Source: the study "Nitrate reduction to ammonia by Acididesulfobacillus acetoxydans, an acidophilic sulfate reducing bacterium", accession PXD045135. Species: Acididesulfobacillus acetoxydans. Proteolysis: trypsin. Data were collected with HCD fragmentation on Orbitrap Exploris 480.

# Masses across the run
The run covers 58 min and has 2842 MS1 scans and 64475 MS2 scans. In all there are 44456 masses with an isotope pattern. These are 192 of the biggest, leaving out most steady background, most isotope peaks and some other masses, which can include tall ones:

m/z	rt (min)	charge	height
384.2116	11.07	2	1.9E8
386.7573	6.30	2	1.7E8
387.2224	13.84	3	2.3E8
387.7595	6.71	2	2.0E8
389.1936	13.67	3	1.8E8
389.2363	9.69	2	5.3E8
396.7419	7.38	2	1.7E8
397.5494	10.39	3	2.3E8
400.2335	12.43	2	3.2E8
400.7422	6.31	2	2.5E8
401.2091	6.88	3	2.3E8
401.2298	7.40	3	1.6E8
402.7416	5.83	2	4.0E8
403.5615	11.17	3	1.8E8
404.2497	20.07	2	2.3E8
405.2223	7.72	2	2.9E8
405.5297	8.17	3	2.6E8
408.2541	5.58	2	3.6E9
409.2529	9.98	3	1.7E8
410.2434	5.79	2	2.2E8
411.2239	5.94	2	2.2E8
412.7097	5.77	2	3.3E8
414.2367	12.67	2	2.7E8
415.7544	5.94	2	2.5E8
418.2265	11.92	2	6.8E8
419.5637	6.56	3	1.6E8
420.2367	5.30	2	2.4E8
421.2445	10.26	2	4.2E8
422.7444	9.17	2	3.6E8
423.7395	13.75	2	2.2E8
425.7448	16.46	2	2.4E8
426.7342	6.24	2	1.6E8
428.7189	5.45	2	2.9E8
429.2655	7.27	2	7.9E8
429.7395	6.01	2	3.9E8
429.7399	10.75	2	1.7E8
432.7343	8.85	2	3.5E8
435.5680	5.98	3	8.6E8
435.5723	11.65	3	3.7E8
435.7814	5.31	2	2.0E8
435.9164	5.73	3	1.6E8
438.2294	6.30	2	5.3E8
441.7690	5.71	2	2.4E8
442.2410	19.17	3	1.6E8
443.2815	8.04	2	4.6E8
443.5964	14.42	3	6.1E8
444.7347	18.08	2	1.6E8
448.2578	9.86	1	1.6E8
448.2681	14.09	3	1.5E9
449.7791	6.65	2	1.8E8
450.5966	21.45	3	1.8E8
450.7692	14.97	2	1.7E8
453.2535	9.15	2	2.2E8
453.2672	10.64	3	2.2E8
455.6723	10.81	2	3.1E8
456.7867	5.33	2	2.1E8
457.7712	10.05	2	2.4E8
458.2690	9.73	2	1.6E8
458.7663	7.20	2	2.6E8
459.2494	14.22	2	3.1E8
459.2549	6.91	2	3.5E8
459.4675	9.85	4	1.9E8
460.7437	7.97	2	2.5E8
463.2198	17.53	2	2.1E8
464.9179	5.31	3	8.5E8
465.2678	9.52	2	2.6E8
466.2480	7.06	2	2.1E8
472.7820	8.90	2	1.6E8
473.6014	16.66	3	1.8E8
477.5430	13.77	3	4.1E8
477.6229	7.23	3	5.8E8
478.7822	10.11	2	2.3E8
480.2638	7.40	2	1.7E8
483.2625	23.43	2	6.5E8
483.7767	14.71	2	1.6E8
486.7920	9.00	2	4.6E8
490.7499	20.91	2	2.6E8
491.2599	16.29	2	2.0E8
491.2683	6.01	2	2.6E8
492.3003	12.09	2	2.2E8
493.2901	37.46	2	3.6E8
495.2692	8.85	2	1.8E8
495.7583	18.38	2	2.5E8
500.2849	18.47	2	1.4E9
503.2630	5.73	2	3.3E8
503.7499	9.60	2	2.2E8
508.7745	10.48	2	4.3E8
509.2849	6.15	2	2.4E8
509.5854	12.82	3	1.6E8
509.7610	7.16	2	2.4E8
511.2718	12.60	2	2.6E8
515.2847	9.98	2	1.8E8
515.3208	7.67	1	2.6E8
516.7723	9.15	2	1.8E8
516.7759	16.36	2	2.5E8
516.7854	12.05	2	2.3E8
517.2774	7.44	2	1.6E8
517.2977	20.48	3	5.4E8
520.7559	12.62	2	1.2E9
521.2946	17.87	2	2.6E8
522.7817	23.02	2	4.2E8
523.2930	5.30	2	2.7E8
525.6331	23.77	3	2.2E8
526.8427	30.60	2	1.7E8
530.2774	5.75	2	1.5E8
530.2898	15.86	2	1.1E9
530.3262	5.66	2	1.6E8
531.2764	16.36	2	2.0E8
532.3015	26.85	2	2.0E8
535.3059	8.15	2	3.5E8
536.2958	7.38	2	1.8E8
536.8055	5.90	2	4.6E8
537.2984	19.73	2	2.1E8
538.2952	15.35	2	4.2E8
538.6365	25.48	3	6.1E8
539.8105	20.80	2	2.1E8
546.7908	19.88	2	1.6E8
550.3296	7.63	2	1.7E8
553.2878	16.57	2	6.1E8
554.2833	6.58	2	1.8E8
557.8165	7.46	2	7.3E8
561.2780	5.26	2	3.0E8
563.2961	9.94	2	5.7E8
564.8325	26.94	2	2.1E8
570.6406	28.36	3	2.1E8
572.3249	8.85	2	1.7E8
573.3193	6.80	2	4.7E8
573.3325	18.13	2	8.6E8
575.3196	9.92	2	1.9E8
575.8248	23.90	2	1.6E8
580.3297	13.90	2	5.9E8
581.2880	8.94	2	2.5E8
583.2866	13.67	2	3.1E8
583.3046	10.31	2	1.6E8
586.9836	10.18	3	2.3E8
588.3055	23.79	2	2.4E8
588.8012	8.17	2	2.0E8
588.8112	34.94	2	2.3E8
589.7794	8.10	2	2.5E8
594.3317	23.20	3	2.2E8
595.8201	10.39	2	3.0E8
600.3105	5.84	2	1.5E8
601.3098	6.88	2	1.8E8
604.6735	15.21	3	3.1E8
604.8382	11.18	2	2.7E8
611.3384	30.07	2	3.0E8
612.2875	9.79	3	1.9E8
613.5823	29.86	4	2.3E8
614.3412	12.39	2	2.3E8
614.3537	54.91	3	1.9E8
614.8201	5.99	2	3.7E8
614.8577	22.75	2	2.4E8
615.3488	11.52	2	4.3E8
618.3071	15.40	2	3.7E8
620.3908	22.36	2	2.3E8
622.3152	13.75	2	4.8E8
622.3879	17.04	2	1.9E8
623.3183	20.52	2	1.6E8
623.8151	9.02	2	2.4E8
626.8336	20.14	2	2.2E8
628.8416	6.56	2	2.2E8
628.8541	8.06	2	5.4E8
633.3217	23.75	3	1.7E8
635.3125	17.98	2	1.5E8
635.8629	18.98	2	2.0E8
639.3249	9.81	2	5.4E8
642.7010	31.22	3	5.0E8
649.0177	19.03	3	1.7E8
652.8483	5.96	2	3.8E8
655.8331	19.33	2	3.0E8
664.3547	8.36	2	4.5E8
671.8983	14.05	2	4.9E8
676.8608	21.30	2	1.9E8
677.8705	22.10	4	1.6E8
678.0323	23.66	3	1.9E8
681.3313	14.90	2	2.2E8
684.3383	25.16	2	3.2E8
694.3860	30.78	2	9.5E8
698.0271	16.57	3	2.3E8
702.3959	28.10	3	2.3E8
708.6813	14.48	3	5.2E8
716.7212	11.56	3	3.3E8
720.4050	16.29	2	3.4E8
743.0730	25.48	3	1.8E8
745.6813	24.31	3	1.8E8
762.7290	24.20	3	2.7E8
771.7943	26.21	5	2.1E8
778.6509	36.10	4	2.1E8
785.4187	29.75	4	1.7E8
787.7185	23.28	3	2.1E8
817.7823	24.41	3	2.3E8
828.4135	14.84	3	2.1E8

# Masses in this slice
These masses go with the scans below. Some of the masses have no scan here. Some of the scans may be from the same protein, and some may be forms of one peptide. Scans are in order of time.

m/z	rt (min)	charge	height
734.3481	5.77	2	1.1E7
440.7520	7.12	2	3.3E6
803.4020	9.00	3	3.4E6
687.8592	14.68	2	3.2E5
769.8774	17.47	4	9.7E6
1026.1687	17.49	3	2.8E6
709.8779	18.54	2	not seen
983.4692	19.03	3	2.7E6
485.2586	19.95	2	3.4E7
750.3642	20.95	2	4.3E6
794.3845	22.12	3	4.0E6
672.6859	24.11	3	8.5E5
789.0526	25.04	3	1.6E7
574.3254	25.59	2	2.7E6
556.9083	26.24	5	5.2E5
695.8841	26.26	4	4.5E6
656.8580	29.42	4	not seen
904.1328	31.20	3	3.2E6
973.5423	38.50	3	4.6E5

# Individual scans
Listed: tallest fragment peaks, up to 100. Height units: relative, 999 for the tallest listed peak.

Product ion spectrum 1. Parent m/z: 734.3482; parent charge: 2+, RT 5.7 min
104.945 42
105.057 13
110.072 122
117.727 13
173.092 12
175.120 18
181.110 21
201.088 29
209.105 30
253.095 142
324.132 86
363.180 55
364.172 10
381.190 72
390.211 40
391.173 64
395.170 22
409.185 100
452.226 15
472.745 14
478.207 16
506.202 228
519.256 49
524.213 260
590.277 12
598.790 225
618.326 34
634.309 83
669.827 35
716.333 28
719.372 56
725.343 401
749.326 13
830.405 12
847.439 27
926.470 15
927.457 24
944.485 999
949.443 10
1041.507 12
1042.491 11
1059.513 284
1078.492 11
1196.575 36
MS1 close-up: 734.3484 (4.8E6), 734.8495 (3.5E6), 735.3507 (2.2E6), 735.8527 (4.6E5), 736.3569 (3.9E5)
Potential peptides:
1) EAAHDPQTVENTR (99%)
Ion assignments: 110.072 = imm H, 173.092 = a2, 175.120 = y1, 181.110 = internal-AH-CO, 201.088 = b2, 209.105 = internal-AH, 253.095 = internal-HD, 324.132 = internal-AHD, 381.190 = a4, 390.211 = y3, 391.173 = b4-H2O, 395.170 = internal-AAHD, 409.185 = b4, 472.745 = y8^2, 478.207 = internal-HDPQ, 506.202 = b5-H2O, 519.256 = y4, 524.213 = b5, 590.277 = y10-NH3^2, 598.790 = y10^2, 618.326 = y5, 634.309 = y11^2, 669.827 = y12^2, 719.372 = y6, 725.343 = parent-H2O^2, 749.326 = b7, 830.405 = y7-NH3, 847.439 = y7, 926.470 = y8-H2O, 927.457 = y8-NH3, 944.485 = y8, 949.443 = b9, 1041.507 = y9-H2O, 1042.491 = y9-NH3, 1059.513 = y9, 1078.492 = b10, 1196.575 = y10

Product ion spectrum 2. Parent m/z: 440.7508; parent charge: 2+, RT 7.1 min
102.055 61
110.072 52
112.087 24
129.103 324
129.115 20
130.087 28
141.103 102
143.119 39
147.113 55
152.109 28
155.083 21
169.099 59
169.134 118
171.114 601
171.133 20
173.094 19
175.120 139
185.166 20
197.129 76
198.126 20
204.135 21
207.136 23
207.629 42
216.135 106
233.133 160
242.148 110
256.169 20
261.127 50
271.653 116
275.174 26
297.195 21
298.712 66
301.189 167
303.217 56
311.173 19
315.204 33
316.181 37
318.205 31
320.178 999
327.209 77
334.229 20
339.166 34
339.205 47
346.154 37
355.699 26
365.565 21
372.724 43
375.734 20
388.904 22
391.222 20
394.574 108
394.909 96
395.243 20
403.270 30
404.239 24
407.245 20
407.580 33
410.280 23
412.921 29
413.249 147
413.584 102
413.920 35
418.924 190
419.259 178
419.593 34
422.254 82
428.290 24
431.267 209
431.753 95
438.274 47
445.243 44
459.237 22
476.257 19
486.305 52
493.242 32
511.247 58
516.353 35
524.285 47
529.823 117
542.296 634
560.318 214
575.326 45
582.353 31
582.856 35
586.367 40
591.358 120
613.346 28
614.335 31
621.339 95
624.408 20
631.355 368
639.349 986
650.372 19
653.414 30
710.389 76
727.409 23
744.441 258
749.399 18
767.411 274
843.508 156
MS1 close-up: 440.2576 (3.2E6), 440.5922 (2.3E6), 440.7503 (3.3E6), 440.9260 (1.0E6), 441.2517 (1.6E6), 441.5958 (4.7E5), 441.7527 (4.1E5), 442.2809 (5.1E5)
Potential peptides:
1) LGAPPGSPGK (99%)
Ion assignments: 129.103 = y1-H2O, 130.087 = y1-NH3, 141.103 = internal-AP-CO, 143.119 = a2, 147.113 = y1, 155.083 = internal-PG, 169.099 = internal-AP, 171.114 = b2, 204.135 = y2, 242.148 = b3, 271.653 = y6^2, 301.189 = y3, 311.173 = y7-H2O^2, 320.178 = y7^2, 339.166 = internal-PPGS, 339.205 = b4, 355.699 = y8^2, 445.243 = y5, 493.242 = internal-PPGSPG, 524.285 = y6-H2O, 542.296 = y6, 621.339 = y7-H2O, 639.349 = y7, 710.389 = y8, 749.399 = y9-H2O, 767.411 = y9

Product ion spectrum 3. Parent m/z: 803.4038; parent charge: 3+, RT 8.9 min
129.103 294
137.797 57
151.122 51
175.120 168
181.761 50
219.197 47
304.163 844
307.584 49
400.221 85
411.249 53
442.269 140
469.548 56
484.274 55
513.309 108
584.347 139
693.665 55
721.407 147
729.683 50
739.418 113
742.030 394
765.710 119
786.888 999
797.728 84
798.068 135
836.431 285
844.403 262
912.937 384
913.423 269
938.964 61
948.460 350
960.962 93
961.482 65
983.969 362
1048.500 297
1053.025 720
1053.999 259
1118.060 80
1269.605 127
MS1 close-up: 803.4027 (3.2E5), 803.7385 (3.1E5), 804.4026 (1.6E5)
Potential peptides:
1) LAKEAAHDPQTVENTRDIDER (90%)
Ion assignments: 175.120 = y1, 304.163 = y2, 400.221 = internal-AKEA, 442.269 = b4, 513.309 = b5, 584.347 = b6, 721.407 = b7, 742.030 = y19^3, 765.710 = y20^3, 786.888 = y13^2, 797.728 = parent-NH3^3, 798.068 = parent-NH3^3+i, 836.431 = b8, 844.403 = y14^2, 912.937 = y15^2, 938.964 = b17^2, 948.460 = y16^2, 983.969 = y17^2, 1048.500 = y18^2, 1053.025 = b19^2

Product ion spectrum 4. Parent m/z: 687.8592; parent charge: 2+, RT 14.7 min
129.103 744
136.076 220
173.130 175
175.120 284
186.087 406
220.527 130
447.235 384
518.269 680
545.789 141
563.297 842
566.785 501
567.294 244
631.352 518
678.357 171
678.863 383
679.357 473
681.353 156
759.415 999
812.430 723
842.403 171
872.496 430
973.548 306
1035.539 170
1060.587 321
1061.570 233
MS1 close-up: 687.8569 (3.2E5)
Potential peptides:
1) ANESTIQLAAGSGR (99%)
Ion assignments: 175.120 = y1, 186.087 = b2, 447.235 = y5, 518.269 = y6, 631.352 = y7, 678.863 = parent-H2O^2, 759.415 = y8, 872.496 = y9, 973.548 = y10, 1060.587 = y11

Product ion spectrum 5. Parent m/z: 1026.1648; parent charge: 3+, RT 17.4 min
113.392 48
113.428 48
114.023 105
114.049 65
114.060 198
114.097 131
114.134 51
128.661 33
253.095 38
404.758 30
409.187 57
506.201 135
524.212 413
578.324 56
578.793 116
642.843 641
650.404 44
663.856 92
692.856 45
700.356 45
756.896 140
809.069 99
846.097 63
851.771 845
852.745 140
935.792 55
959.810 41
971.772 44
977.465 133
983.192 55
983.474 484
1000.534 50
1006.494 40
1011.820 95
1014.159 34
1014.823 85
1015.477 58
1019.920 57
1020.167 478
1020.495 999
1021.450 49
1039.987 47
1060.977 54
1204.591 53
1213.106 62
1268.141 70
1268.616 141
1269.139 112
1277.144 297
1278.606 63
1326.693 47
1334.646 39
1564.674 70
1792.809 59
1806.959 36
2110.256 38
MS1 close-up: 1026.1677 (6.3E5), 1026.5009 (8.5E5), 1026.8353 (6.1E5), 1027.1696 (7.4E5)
Relative to scan 1, this peptide measures about 1608.79 Da heavier. Shared peaks include that scan's b4 and b5. Shifted by that mass, divided by the ion's charge: scan 1's y8^2 to 1277.144 (y21^2 here).
Potential peptides:
1) EAAHDPQTVENTRDIDERGYEAIYRK (90%)
Ion assignments: 253.095 = internal-HD, 409.187 = b4, 506.201 = b5-H2O, 524.212 = b5, 578.324 = y9^2, 642.843 = y10^2, 650.404 = y5, 700.356 = y11^2, 756.896 = y12^2, 935.792 = y23^3, 1020.167 = parent-H2O^3, 1020.495 = parent-NH3^3, 1268.141 = y21-H2O^2, 1268.616 = y21-NH3^2, 1277.144 = y21^2, 1334.646 = y22^2, 1564.674 = b14, 1792.809 = b16

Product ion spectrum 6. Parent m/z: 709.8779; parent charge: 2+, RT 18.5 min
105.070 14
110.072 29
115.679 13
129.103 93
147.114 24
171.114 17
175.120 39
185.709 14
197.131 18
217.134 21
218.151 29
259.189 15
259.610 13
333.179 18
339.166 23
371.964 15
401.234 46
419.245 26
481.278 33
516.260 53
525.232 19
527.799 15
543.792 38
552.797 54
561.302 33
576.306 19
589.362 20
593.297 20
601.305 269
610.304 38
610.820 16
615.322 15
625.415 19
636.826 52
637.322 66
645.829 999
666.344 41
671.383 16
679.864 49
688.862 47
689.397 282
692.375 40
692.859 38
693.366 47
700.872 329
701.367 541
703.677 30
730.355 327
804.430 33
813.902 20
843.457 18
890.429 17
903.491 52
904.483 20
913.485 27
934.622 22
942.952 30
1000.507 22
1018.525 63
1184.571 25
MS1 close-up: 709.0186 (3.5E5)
Potential peptides:
1) TLSVVDDSIRDAK (75%)
2) TLSVDVDSIRDAK (15%)
The order of two neighbouring residues is in doubt.
Ion assignments (best match): 129.103 = y1-H2O, 147.114 = y1, 197.131 = b2-H2O, 218.151 = y2, 333.179 = y3, 401.234 = b4, 543.792 = b10^2, 601.305 = b11^2, 636.826 = b12^2, 637.322 = b12^2+i, 671.383 = y6-H2O, 689.397 = y6, 700.872 = parent-H2O^2, 701.367 = parent-NH3^2, 730.355 = b7, 804.430 = y7, 1000.507 = y9-H2O, 1018.525 = y9, 1184.571 = b11-NH3

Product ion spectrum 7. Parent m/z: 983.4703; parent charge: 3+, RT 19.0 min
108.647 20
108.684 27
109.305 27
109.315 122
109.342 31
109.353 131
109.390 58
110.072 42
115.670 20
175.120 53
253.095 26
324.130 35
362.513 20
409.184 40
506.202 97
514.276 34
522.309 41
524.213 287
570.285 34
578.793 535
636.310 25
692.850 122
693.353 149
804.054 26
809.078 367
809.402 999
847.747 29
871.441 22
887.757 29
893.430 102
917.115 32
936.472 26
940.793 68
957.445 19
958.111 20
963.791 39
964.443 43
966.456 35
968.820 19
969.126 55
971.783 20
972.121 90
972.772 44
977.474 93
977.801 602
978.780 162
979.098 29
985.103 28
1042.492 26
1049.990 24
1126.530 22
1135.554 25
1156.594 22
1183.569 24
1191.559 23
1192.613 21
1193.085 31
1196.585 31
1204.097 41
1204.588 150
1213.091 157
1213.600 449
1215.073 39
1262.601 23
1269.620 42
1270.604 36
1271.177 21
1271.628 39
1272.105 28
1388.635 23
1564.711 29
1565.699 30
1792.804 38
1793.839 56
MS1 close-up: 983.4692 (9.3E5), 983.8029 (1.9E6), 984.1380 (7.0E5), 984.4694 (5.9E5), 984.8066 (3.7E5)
Against scan 5, this peptide measures about 128.08 Da lighter. The peaks in common include that scan's b4, b5 and b16. Moved by the same mass, divided by the ion's charge: scan 5's y5 to 522.309 (y4 here), y9^2 to 514.276 (y8^2 here), y10^2 to 578.793 (y9^2 here), y11^2 to 636.310 (y10^2 here), y12^2 to 692.850 (y11^2 here).
Potential peptides:
1) EAAHDPQTVENTRDIDERGYEAIYR (90%)
Ion assignments: 110.072 = imm H, 175.120 = y1, 324.130 = internal-AHD, 409.184 = b4, 506.202 = b5-H2O, 514.276 = y8^2, 522.309 = y4, 524.213 = b5, 570.285 = y9-NH3^2, 578.793 = y9^2, 636.310 = y10^2, 692.850 = y11^2, 693.353 = y11^2+i, 871.441 = y7, 977.474 = parent-H2O^3, 977.801 = parent-NH3^3, 1156.594 = y9, 1204.097 = y20-H2O^2, 1204.588 = y20-NH3^2, 1213.091 = y20^2, 1270.604 = y21^2, 1271.628 = y10, 1564.711 = b14, 1792.804 = b16

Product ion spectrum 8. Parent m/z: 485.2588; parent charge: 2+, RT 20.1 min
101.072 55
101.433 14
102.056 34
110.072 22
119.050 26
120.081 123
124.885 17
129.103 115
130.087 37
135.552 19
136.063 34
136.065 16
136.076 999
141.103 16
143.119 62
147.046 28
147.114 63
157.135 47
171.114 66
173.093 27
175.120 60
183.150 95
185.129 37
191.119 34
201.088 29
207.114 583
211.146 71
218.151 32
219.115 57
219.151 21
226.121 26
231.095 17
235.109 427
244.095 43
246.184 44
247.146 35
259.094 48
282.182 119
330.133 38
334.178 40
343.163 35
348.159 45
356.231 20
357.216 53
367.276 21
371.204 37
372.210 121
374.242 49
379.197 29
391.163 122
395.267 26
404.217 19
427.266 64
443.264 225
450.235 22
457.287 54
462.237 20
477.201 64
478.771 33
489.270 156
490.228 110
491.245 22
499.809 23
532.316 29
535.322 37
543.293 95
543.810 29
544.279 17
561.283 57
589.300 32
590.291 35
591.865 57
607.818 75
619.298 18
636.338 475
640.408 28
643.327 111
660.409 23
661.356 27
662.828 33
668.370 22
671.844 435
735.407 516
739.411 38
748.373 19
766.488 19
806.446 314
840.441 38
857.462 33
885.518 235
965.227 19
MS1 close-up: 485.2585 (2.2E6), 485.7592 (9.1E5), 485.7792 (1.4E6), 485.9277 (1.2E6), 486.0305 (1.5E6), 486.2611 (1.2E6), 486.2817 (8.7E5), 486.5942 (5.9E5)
Potential peptides:
1) YAVFDQVK (99%)
Ion assignments: 101.072 = imm Q, 120.081 = imm F, 129.103 = y1-H2O, 130.087 = y1-NH3, 136.076 = imm Y, 143.119 = internal-AV-CO, 147.114 = y1, 171.114 = internal-AV, 207.114 = a2, 219.151 = internal-VF-CO, 235.109 = b2, 244.095 = internal-DQ, 246.184 = y2, 247.146 = internal-VF, 334.178 = b3, 343.163 = internal-DQV, 356.231 = y3-H2O, 357.216 = y3-NH3, 374.242 = y3, 391.163 = internal-FDQ, 489.270 = y4, 636.338 = y5, 735.407 = y6, 806.446 = y7
Looks chimeric with: FAEEIAPLAIPQKKGEAK/4 at m/z 485.78, with 218.151 = y2, 219.115 = b2, 348.159 = b3, 404.217 = y4, 477.201 = b4, 532.316 = y5, 660.409 = y6, 885.518 = y8

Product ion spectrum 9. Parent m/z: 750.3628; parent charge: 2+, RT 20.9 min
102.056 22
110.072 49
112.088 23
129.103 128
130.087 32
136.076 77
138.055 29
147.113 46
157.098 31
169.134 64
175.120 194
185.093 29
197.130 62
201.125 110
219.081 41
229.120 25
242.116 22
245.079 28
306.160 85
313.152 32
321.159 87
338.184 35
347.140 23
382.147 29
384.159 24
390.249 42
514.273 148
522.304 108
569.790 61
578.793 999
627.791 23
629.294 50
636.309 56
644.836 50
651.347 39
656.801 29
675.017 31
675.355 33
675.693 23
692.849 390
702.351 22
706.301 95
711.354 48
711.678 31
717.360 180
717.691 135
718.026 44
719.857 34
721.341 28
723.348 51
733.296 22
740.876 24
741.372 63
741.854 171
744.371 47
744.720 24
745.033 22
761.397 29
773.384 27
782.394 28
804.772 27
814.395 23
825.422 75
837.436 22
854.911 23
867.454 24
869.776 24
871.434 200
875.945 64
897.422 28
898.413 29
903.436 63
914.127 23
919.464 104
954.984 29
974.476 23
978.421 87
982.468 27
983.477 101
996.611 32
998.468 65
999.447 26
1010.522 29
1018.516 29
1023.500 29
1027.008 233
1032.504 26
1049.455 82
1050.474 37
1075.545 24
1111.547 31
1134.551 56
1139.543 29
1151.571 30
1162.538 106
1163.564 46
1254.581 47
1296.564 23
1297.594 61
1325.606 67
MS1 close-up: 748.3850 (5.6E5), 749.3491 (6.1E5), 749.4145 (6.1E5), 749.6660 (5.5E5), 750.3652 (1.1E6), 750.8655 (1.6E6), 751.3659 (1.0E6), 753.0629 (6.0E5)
Compared with scan 7, the neutral mass is about 1448.68 Da lighter. Shared peaks include that scan's y1, y4, y7, y8^2, y9^2, y10^2 and y11^2.
Potential peptides:
1) DIDERGYEAIYR (99%)
Ion assignments: 102.056 = imm E, 112.088 = imm R-NH3, 136.076 = imm Y, 175.120 = y1, 201.125 = a2, 229.120 = b2, 245.079 = internal-DE, 321.159 = y2-NH3, 338.184 = y2, 514.273 = y8^2, 522.304 = y4, 569.790 = y9-H2O^2, 578.793 = y9^2, 627.791 = y10-NH3^2, 629.294 = b5, 636.309 = y10^2, 651.347 = y5, 692.849 = y11^2, 741.854 = parent-NH3^2, 871.434 = y7, 978.421 = b8, 1010.522 = y8-NH3, 1049.455 = b9, 1134.551 = a10, 1139.543 = y9-NH3, 1162.538 = b10, 1254.581 = y10-NH3, 1325.606 = b11
Looks chimeric with: AM[Oxidation]YIM[Oxidation]GEDPVLTDADANHVR/3 at m/z 750.68, with 219.081 = b2, 382.147 = b3, 711.354 = y6, 782.394 = y7, 897.422 = y8, 998.468 = y9, 1111.547 = y10

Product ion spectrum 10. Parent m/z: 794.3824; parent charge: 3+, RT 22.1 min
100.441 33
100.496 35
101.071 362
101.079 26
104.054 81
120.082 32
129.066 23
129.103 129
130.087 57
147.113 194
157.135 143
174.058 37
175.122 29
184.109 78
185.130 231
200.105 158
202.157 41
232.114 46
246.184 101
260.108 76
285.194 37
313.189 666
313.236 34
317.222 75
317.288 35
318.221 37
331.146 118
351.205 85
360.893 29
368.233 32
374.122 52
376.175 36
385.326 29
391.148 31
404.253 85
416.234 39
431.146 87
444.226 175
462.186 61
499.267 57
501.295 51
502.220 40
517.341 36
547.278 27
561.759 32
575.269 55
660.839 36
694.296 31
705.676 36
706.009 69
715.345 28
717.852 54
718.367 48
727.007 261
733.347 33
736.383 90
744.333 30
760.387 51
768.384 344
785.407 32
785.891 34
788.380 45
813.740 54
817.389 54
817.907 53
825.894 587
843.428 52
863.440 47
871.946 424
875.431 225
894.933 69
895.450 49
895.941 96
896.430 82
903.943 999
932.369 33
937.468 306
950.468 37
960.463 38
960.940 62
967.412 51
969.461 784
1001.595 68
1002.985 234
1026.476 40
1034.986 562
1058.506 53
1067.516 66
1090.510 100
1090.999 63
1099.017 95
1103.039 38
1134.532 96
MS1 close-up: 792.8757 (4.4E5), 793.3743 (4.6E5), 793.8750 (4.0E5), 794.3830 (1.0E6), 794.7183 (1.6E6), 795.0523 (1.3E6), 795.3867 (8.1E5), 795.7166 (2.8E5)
Potential peptides:
1) IAQMMGVDTNGM[Oxidation]DERGAALSAVK (99%)
Ion assignments: 101.071 = imm Q, 104.054 = imm M, 129.066 = internal-GA, 129.103 = y1-H2O, 130.087 = y1-NH3, 147.113 = y1, 157.135 = a2, 185.130 = b2, 200.105 = internal-AQ, 232.114 = internal-QM-CO, 246.184 = y2, 260.108 = internal-QM, 285.194 = a3, 313.189 = b3, 317.222 = y3, 331.146 = internal-AQM, 391.148 = internal-QMM, 404.253 = y4, 416.234 = a4, 444.226 = b4, 462.186 = internal-AQMM, 501.295 = y10^2, 517.341 = y5, 547.278 = a5, 575.269 = b5, 660.839 = y13^2, 717.852 = y14^2, 736.383 = y15-CH4SO^2, 768.384 = y15^2, 788.380 = parent-H2O^3, 817.389 = y16-NH3^2, 825.894 = y16^2, 843.428 = y17-CH4SO^2, 871.946 = y18-CH4SO^2, 875.431 = y17^2, 894.933 = y18-H2O^2, 903.943 = y18^2, 937.468 = y19-CH4SO^2, 960.463 = y19-H2O^2, 960.940 = y19-NH3^2, 969.461 = y19^2, 1001.595 = y10, 1002.985 = y20-CH4SO^2, 1026.476 = y20-NH3^2, 1034.986 = y20^2, 1090.510 = y21-NH3^2, 1099.017 = y21^2, 1134.532 = y22^2

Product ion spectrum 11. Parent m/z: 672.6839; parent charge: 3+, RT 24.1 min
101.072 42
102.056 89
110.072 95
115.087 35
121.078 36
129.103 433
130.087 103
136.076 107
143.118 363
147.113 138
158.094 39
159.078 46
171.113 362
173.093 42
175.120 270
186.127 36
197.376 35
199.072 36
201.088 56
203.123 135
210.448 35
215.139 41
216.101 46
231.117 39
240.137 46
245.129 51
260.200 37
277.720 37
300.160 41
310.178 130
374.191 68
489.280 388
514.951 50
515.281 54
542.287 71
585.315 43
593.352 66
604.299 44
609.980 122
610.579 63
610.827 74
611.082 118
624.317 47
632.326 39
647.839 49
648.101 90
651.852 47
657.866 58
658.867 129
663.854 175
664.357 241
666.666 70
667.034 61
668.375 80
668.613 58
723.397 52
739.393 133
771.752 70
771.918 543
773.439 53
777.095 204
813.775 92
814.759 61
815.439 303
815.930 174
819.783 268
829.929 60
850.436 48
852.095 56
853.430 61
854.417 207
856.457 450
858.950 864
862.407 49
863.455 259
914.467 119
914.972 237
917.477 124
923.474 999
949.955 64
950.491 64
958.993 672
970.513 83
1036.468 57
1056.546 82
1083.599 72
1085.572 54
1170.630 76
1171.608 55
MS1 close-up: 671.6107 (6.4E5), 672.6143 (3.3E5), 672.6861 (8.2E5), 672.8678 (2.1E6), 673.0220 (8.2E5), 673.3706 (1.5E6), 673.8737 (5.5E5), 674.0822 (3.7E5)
Potential peptides:
1) VAESSPEMWREIALKNR (99%)
Ion assignments: 102.056 = imm E, 143.118 = a2, 158.094 = y1-NH3, 171.113 = b2, 173.093 = internal-AE-CO, 175.120 = y1, 201.088 = internal-AE, 300.160 = b3, 585.315 = internal-WREI, 593.352 = y9^2, 658.867 = y10^2, 723.397 = y11^2, 771.918 = y12^2, 815.439 = y13^2, 850.436 = y14-NH3^2, 858.950 = y14^2, 914.467 = y15-H2O^2, 914.972 = y15-NH3^2, 923.474 = y15^2, 950.491 = y16-NH3^2, 958.993 = y16^2

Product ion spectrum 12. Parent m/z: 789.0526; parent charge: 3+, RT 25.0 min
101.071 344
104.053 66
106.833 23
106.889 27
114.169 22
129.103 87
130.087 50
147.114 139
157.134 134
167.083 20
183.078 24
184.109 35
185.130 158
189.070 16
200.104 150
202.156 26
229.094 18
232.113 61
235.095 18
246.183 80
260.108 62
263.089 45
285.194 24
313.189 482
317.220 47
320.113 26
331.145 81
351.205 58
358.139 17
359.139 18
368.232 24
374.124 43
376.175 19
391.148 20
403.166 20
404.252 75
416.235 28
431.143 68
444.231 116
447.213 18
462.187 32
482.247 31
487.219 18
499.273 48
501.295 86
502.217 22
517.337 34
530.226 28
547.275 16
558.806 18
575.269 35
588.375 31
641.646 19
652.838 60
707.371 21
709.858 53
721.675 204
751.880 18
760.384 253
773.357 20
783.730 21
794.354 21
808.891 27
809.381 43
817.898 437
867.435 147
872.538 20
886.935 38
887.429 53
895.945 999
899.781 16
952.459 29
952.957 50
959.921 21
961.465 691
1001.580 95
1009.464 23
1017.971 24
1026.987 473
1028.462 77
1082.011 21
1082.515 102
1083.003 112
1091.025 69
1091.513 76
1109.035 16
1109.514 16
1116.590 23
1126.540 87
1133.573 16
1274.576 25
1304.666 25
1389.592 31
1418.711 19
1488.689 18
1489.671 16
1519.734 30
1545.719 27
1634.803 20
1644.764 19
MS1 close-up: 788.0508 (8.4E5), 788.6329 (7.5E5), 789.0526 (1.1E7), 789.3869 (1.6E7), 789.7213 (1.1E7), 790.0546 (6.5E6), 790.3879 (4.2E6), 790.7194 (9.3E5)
Relative to scan 10, this peptide measures about 15.99 Da lighter. Shared peaks include scan 10's b5, y1, y2, y3, y4, y5, y10 and y10^2. Shifted by that mass, divided by the ion's charge: that scan's y13^2 to 652.838, y14^2 to 709.858, y15^2 to 760.384, y16^2 to 817.898, y17^2 to 867.435.
Potential peptides:
1) IAQMMGVDTNGMDERGAALSAVK (99%)
Ion assignments: 101.071 = imm Q, 104.053 = imm M, 129.103 = y1-H2O, 130.087 = y1-NH3, 147.114 = y1, 157.134 = a2, 185.130 = b2, 189.070 = internal-MG, 200.104 = internal-AQ, 232.113 = internal-QM-CO, 235.095 = internal-MM-CO, 246.183 = y2, 260.108 = internal-QM, 263.089 = internal-MM, 285.194 = a3, 313.189 = b3, 317.220 = y3, 320.113 = internal-MMG, 331.145 = internal-AQM, 391.148 = internal-QMM, 403.166 = internal-MGVD, 404.252 = y4, 416.235 = a4, 444.231 = b4, 462.187 = internal-AQMM, 501.295 = y10^2, 517.337 = y5, 547.275 = a5, 558.806 = y11^2, 575.269 = b5, 588.375 = y6, 652.838 = y13^2, 709.858 = y14^2, 760.384 = y15^2, 808.891 = y16-H2O^2, 809.381 = y16-NH3^2, 817.898 = y16^2, 867.435 = y17^2, 872.538 = y9, 886.935 = y18-H2O^2, 887.429 = y18-NH3^2, 895.945 = y18^2, 952.459 = y19-H2O^2, 952.957 = y19-NH3^2, 961.465 = y19^2, 1001.580 = y10, 1017.971 = y20-H2O^2, 1026.987 = y20^2, 1082.011 = y21-H2O^2, 1091.025 = y21^2, 1126.540 = y22^2, 1304.666 = y13, 1418.711 = y14, 1634.803 = y16

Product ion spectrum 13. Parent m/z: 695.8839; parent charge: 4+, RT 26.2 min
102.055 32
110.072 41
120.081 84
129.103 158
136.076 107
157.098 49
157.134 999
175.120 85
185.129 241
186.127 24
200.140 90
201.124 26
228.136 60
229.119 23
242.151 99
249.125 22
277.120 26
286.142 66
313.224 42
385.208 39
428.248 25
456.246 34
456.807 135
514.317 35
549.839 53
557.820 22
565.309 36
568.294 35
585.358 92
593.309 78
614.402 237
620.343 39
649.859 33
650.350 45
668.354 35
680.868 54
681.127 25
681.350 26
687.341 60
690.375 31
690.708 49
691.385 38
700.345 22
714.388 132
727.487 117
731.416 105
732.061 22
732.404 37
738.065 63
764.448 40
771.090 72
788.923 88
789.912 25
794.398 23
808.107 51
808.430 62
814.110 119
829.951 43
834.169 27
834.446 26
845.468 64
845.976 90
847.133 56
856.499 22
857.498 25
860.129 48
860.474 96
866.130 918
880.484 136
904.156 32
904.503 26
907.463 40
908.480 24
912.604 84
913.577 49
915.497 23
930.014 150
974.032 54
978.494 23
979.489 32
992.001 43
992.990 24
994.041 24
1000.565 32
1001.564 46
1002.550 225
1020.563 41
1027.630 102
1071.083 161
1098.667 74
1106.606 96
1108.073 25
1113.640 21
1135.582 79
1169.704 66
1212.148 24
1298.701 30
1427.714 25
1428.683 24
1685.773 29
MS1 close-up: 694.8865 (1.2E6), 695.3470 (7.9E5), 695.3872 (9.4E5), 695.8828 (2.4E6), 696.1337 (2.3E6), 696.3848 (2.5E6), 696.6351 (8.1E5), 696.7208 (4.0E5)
Potential peptides:
1) AIGVEVAHGGSILDYEAADGKLPLTKR (99%)
Ion assignments: 102.055 = imm E, 110.072 = imm H, 129.103 = internal-GV-CO, 136.076 = imm Y, 157.098 = internal-GV, 157.134 = a2, 175.120 = y1, 185.129 = b2, 201.124 = internal-SI, 229.119 = internal-VE, 242.151 = b3, 286.142 = internal-GVE, 385.208 = internal-GVEV, 456.807 = y8^2, 514.317 = y9^2, 549.839 = y10^2, 585.358 = y11^2, 614.402 = y5, 691.385 = parent-H2O^4, 714.388 = y20^3, 727.487 = y6, 731.416 = y13^2, 738.065 = y21^3, 771.090 = y22^3, 788.923 = y14^2, 814.110 = y23^3, 834.446 = b9, 845.468 = y15^2, 845.976 = y15^2+i, 847.133 = y24^3, 866.130 = y25^3, 912.604 = y8, 974.032 = y18^2, 978.494 = b11, 994.041 = y19-NH3^2, 1002.550 = y19^2, 1027.630 = y9, 1071.083 = y20^2, 1098.667 = y10, 1106.606 = y21^2, 1169.704 = y11, 1212.148 = y23-NH3^2, 1298.701 = y25^2

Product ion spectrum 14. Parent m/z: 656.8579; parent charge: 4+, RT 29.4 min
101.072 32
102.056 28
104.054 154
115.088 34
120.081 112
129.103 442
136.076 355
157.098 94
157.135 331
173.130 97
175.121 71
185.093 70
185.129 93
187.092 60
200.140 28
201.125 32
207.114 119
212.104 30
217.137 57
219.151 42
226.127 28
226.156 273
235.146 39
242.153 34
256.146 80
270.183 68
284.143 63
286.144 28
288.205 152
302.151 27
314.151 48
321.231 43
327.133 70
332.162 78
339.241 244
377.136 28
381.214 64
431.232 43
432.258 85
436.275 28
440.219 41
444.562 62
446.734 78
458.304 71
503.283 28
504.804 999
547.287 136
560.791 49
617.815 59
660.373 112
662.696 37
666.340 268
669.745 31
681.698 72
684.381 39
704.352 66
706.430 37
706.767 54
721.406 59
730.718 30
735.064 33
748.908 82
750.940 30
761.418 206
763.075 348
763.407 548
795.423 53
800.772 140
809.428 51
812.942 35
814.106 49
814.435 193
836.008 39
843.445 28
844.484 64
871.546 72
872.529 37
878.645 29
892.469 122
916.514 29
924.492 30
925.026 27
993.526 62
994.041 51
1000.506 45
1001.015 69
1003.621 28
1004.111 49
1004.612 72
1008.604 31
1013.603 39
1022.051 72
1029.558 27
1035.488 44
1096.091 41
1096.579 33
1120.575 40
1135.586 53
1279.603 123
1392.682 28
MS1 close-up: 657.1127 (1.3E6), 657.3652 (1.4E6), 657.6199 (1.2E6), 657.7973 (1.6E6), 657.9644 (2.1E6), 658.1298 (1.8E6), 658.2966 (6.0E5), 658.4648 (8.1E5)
Compared with scan 13, the neutral mass is about 156.10 Da lighter. Shared peaks include scan 13's b2 and b3. Moved by the same mass, divided by the ion's charge: scan 13's y5 to 458.304 (y4 here), y9 to 871.546 (y8 here), y9^2 to 436.275 (y8^2 here), y11 to 1013.603 (y10 here), y19^2 to 924.492 (y18^2 here).
Potential peptides:
1) AIGVEVAHGGSILDYEAADGKLPLTK (60%)
2) none of these (40%)
Ion assignments: 102.056 = imm E, 129.103 = y1-H2O, 136.076 = imm Y, 157.135 = a2, 185.129 = b2, 242.153 = b3, 436.275 = y8^2, 458.304 = y4, 814.106 = y24^3, 871.546 = y8, 924.492 = y18^2, 1013.603 = y10

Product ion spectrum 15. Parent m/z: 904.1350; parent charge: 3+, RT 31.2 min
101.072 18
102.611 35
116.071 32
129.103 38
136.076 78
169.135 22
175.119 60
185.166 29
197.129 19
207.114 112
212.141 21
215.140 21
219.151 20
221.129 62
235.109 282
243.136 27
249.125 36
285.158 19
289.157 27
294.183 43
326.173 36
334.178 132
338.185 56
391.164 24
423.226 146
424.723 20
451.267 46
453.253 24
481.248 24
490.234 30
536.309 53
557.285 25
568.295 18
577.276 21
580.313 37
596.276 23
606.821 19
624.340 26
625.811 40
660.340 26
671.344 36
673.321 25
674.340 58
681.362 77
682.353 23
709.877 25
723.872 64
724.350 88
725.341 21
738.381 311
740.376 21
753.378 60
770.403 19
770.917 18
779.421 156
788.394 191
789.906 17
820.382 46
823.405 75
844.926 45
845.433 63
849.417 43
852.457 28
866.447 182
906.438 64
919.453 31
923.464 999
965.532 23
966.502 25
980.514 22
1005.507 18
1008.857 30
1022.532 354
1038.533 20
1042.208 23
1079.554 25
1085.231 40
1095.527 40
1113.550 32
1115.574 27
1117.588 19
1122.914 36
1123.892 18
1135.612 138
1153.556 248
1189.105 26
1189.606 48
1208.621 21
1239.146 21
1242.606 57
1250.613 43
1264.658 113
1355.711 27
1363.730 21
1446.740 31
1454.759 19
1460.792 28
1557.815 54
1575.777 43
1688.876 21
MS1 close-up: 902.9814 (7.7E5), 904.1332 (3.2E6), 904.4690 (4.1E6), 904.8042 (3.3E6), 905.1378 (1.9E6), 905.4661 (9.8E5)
Potential peptides:
1) YAVFDQVKSDPPVELVGQGTEIYR (99%)
Ion assignments: 101.072 = imm Q, 136.076 = imm Y, 169.135 = internal-PV-CO, 175.119 = y1, 197.129 = internal-PV, 207.114 = a2, 215.140 = internal-EL-CO, 235.109 = b2, 243.136 = internal-EL, 285.158 = internal-VGQ, 294.183 = internal-PPV, 326.173 = internal-PVE, 334.178 = b3, 338.185 = y2, 391.164 = internal-FDQ, 423.226 = internal-PPVE, 424.723 = y7-H2O^2, 451.267 = y3, 453.253 = a4, 481.248 = b4, 490.234 = internal-VFDQ, 536.309 = internal-PPVEL, 577.276 = b10^2, 580.313 = y4, 596.276 = b5, 625.811 = b11^2, 674.340 = b12^2, 681.362 = y5, 723.872 = b13^2, 738.381 = y6, 770.917 = y14-NH3^2, 779.421 = y14^2, 788.394 = b14^2, 823.405 = b7, 844.926 = b15^2, 845.433 = b15^2+i, 849.417 = y7-NH3, 866.447 = y7, 906.438 = y8-NH3, 923.464 = y8, 1005.507 = y9-NH3, 1022.532 = y9, 1038.533 = b9, 1115.574 = y20^2, 1135.612 = y10, 1153.556 = b10, 1189.105 = y21^2, 1189.606 = y21^2+i, 1250.613 = b11, 1264.658 = y11, 1363.730 = y12, 1446.740 = b13, 1460.792 = y13, 1575.777 = b14, 1688.876 = b15

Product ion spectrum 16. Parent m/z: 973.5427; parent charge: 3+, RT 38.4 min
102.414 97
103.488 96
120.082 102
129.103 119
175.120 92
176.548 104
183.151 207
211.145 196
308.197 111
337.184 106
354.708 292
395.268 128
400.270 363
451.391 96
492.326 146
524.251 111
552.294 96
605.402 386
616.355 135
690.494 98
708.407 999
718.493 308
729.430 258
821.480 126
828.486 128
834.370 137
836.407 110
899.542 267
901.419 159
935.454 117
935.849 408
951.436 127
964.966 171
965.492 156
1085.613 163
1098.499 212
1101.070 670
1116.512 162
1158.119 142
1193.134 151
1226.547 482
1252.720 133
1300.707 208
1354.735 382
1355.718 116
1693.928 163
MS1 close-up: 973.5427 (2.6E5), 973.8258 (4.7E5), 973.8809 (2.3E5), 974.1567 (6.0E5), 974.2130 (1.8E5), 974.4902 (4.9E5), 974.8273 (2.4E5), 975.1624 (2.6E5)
Potential peptides:
1) IPPLIAIPTTAGTGSEVSQWAVITDPKR (90%)
Ion assignments: 175.120 = y1, 183.151 = a2, 211.145 = b2, 308.197 = b3, 395.268 = internal-PLIA, 400.270 = y3, 605.402 = b6, 616.355 = y5, 690.494 = a7, 718.493 = b7, 729.430 = y6, 828.486 = y7, 899.542 = y8, 935.849 = y27^3, 1085.613 = y9, 1101.070 = y21^2, 1193.134 = y23^2, 1300.707 = y11, 1354.735 = y26^2

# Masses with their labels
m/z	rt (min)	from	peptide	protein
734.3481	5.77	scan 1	EAAHDPQTVENTR	Alcohol dehydrogenase (A0A8S0X475)
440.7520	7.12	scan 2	LGAPPGSPGK	Polysaccharide deacetylase (A0A8S0XBW1)
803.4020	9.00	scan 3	LAKEAAHDPQTVENTRDIDER	Alcohol dehydrogenase (A0A8S0X475)
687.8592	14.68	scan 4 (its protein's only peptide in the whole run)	ANESTIQLAAGSGR	Prenylated flavin chaperone LpdD-like domain-containing protein (A0A8S0VXE2) (rests on one peptide)
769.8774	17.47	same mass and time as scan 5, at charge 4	EAAHDPQTVENTRDIDERGYEAIYRK	Alcohol dehydrogenase (A0A8S0X475)
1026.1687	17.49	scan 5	EAAHDPQTVENTRDIDERGYEAIYRK	Alcohol dehydrogenase (A0A8S0X475)
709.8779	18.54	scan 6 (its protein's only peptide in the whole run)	TLSVVDDSIRDAK (uncertain)	DNA-directed DNA polymerase (A0A8S0XX20), if the peptide is right (rests on one peptide)
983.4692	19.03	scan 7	EAAHDPQTVENTRDIDERGYEAIYR	Alcohol dehydrogenase (A0A8S0X475)
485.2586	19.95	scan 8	YAVFDQVK	Alcohol dehydrogenase (A0A8S0X475)
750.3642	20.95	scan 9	DIDERGYEAIYR	Alcohol dehydrogenase (A0A8S0X475)
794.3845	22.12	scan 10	IAQMMGVDTNGM[Oxidation]DERGAALSAVK	Alcohol dehydrogenase (A0A8S0X475)
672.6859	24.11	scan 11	VAESSPEMWREIALKNR	Prephenate dehydrogenase (A0A8S0X5Y1)
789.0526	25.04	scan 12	IAQMMGVDTNGMDERGAALSAVK	Alcohol dehydrogenase (A0A8S0X475)
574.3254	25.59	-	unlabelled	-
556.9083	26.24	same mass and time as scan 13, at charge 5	AIGVEVAHGGSILDYEAADGKLPLTKR	Alcohol dehydrogenase (A0A8S0X475)
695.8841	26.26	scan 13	AIGVEVAHGGSILDYEAADGKLPLTKR	Alcohol dehydrogenase (A0A8S0X475)
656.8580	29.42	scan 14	AIGVEVAHGGSILDYEAADGKLPLTK (uncertain)	Alcohol dehydrogenase (A0A8S0X475), if the peptide is right
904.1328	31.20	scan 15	YAVFDQVKSDPPVELVGQGTEIYR	Alcohol dehydrogenase (A0A8S0X475)
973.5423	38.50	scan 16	IPPLIAIPTTAGTGSEVSQWAVITDPKR	Alcohol dehydrogenase (A0A8S0X475)

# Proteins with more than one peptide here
- Scans 1, 3, 5, 7, 8, 9, 10, 12, 13, 15 and 16: 10 peptides of Alcohol dehydrogenase (DEACI_1273, A0A8S0X475). These scans cover residues 68-91, 112-166, 312-334 and 361-389 of its 392 residues. Scan 14 may belong here too.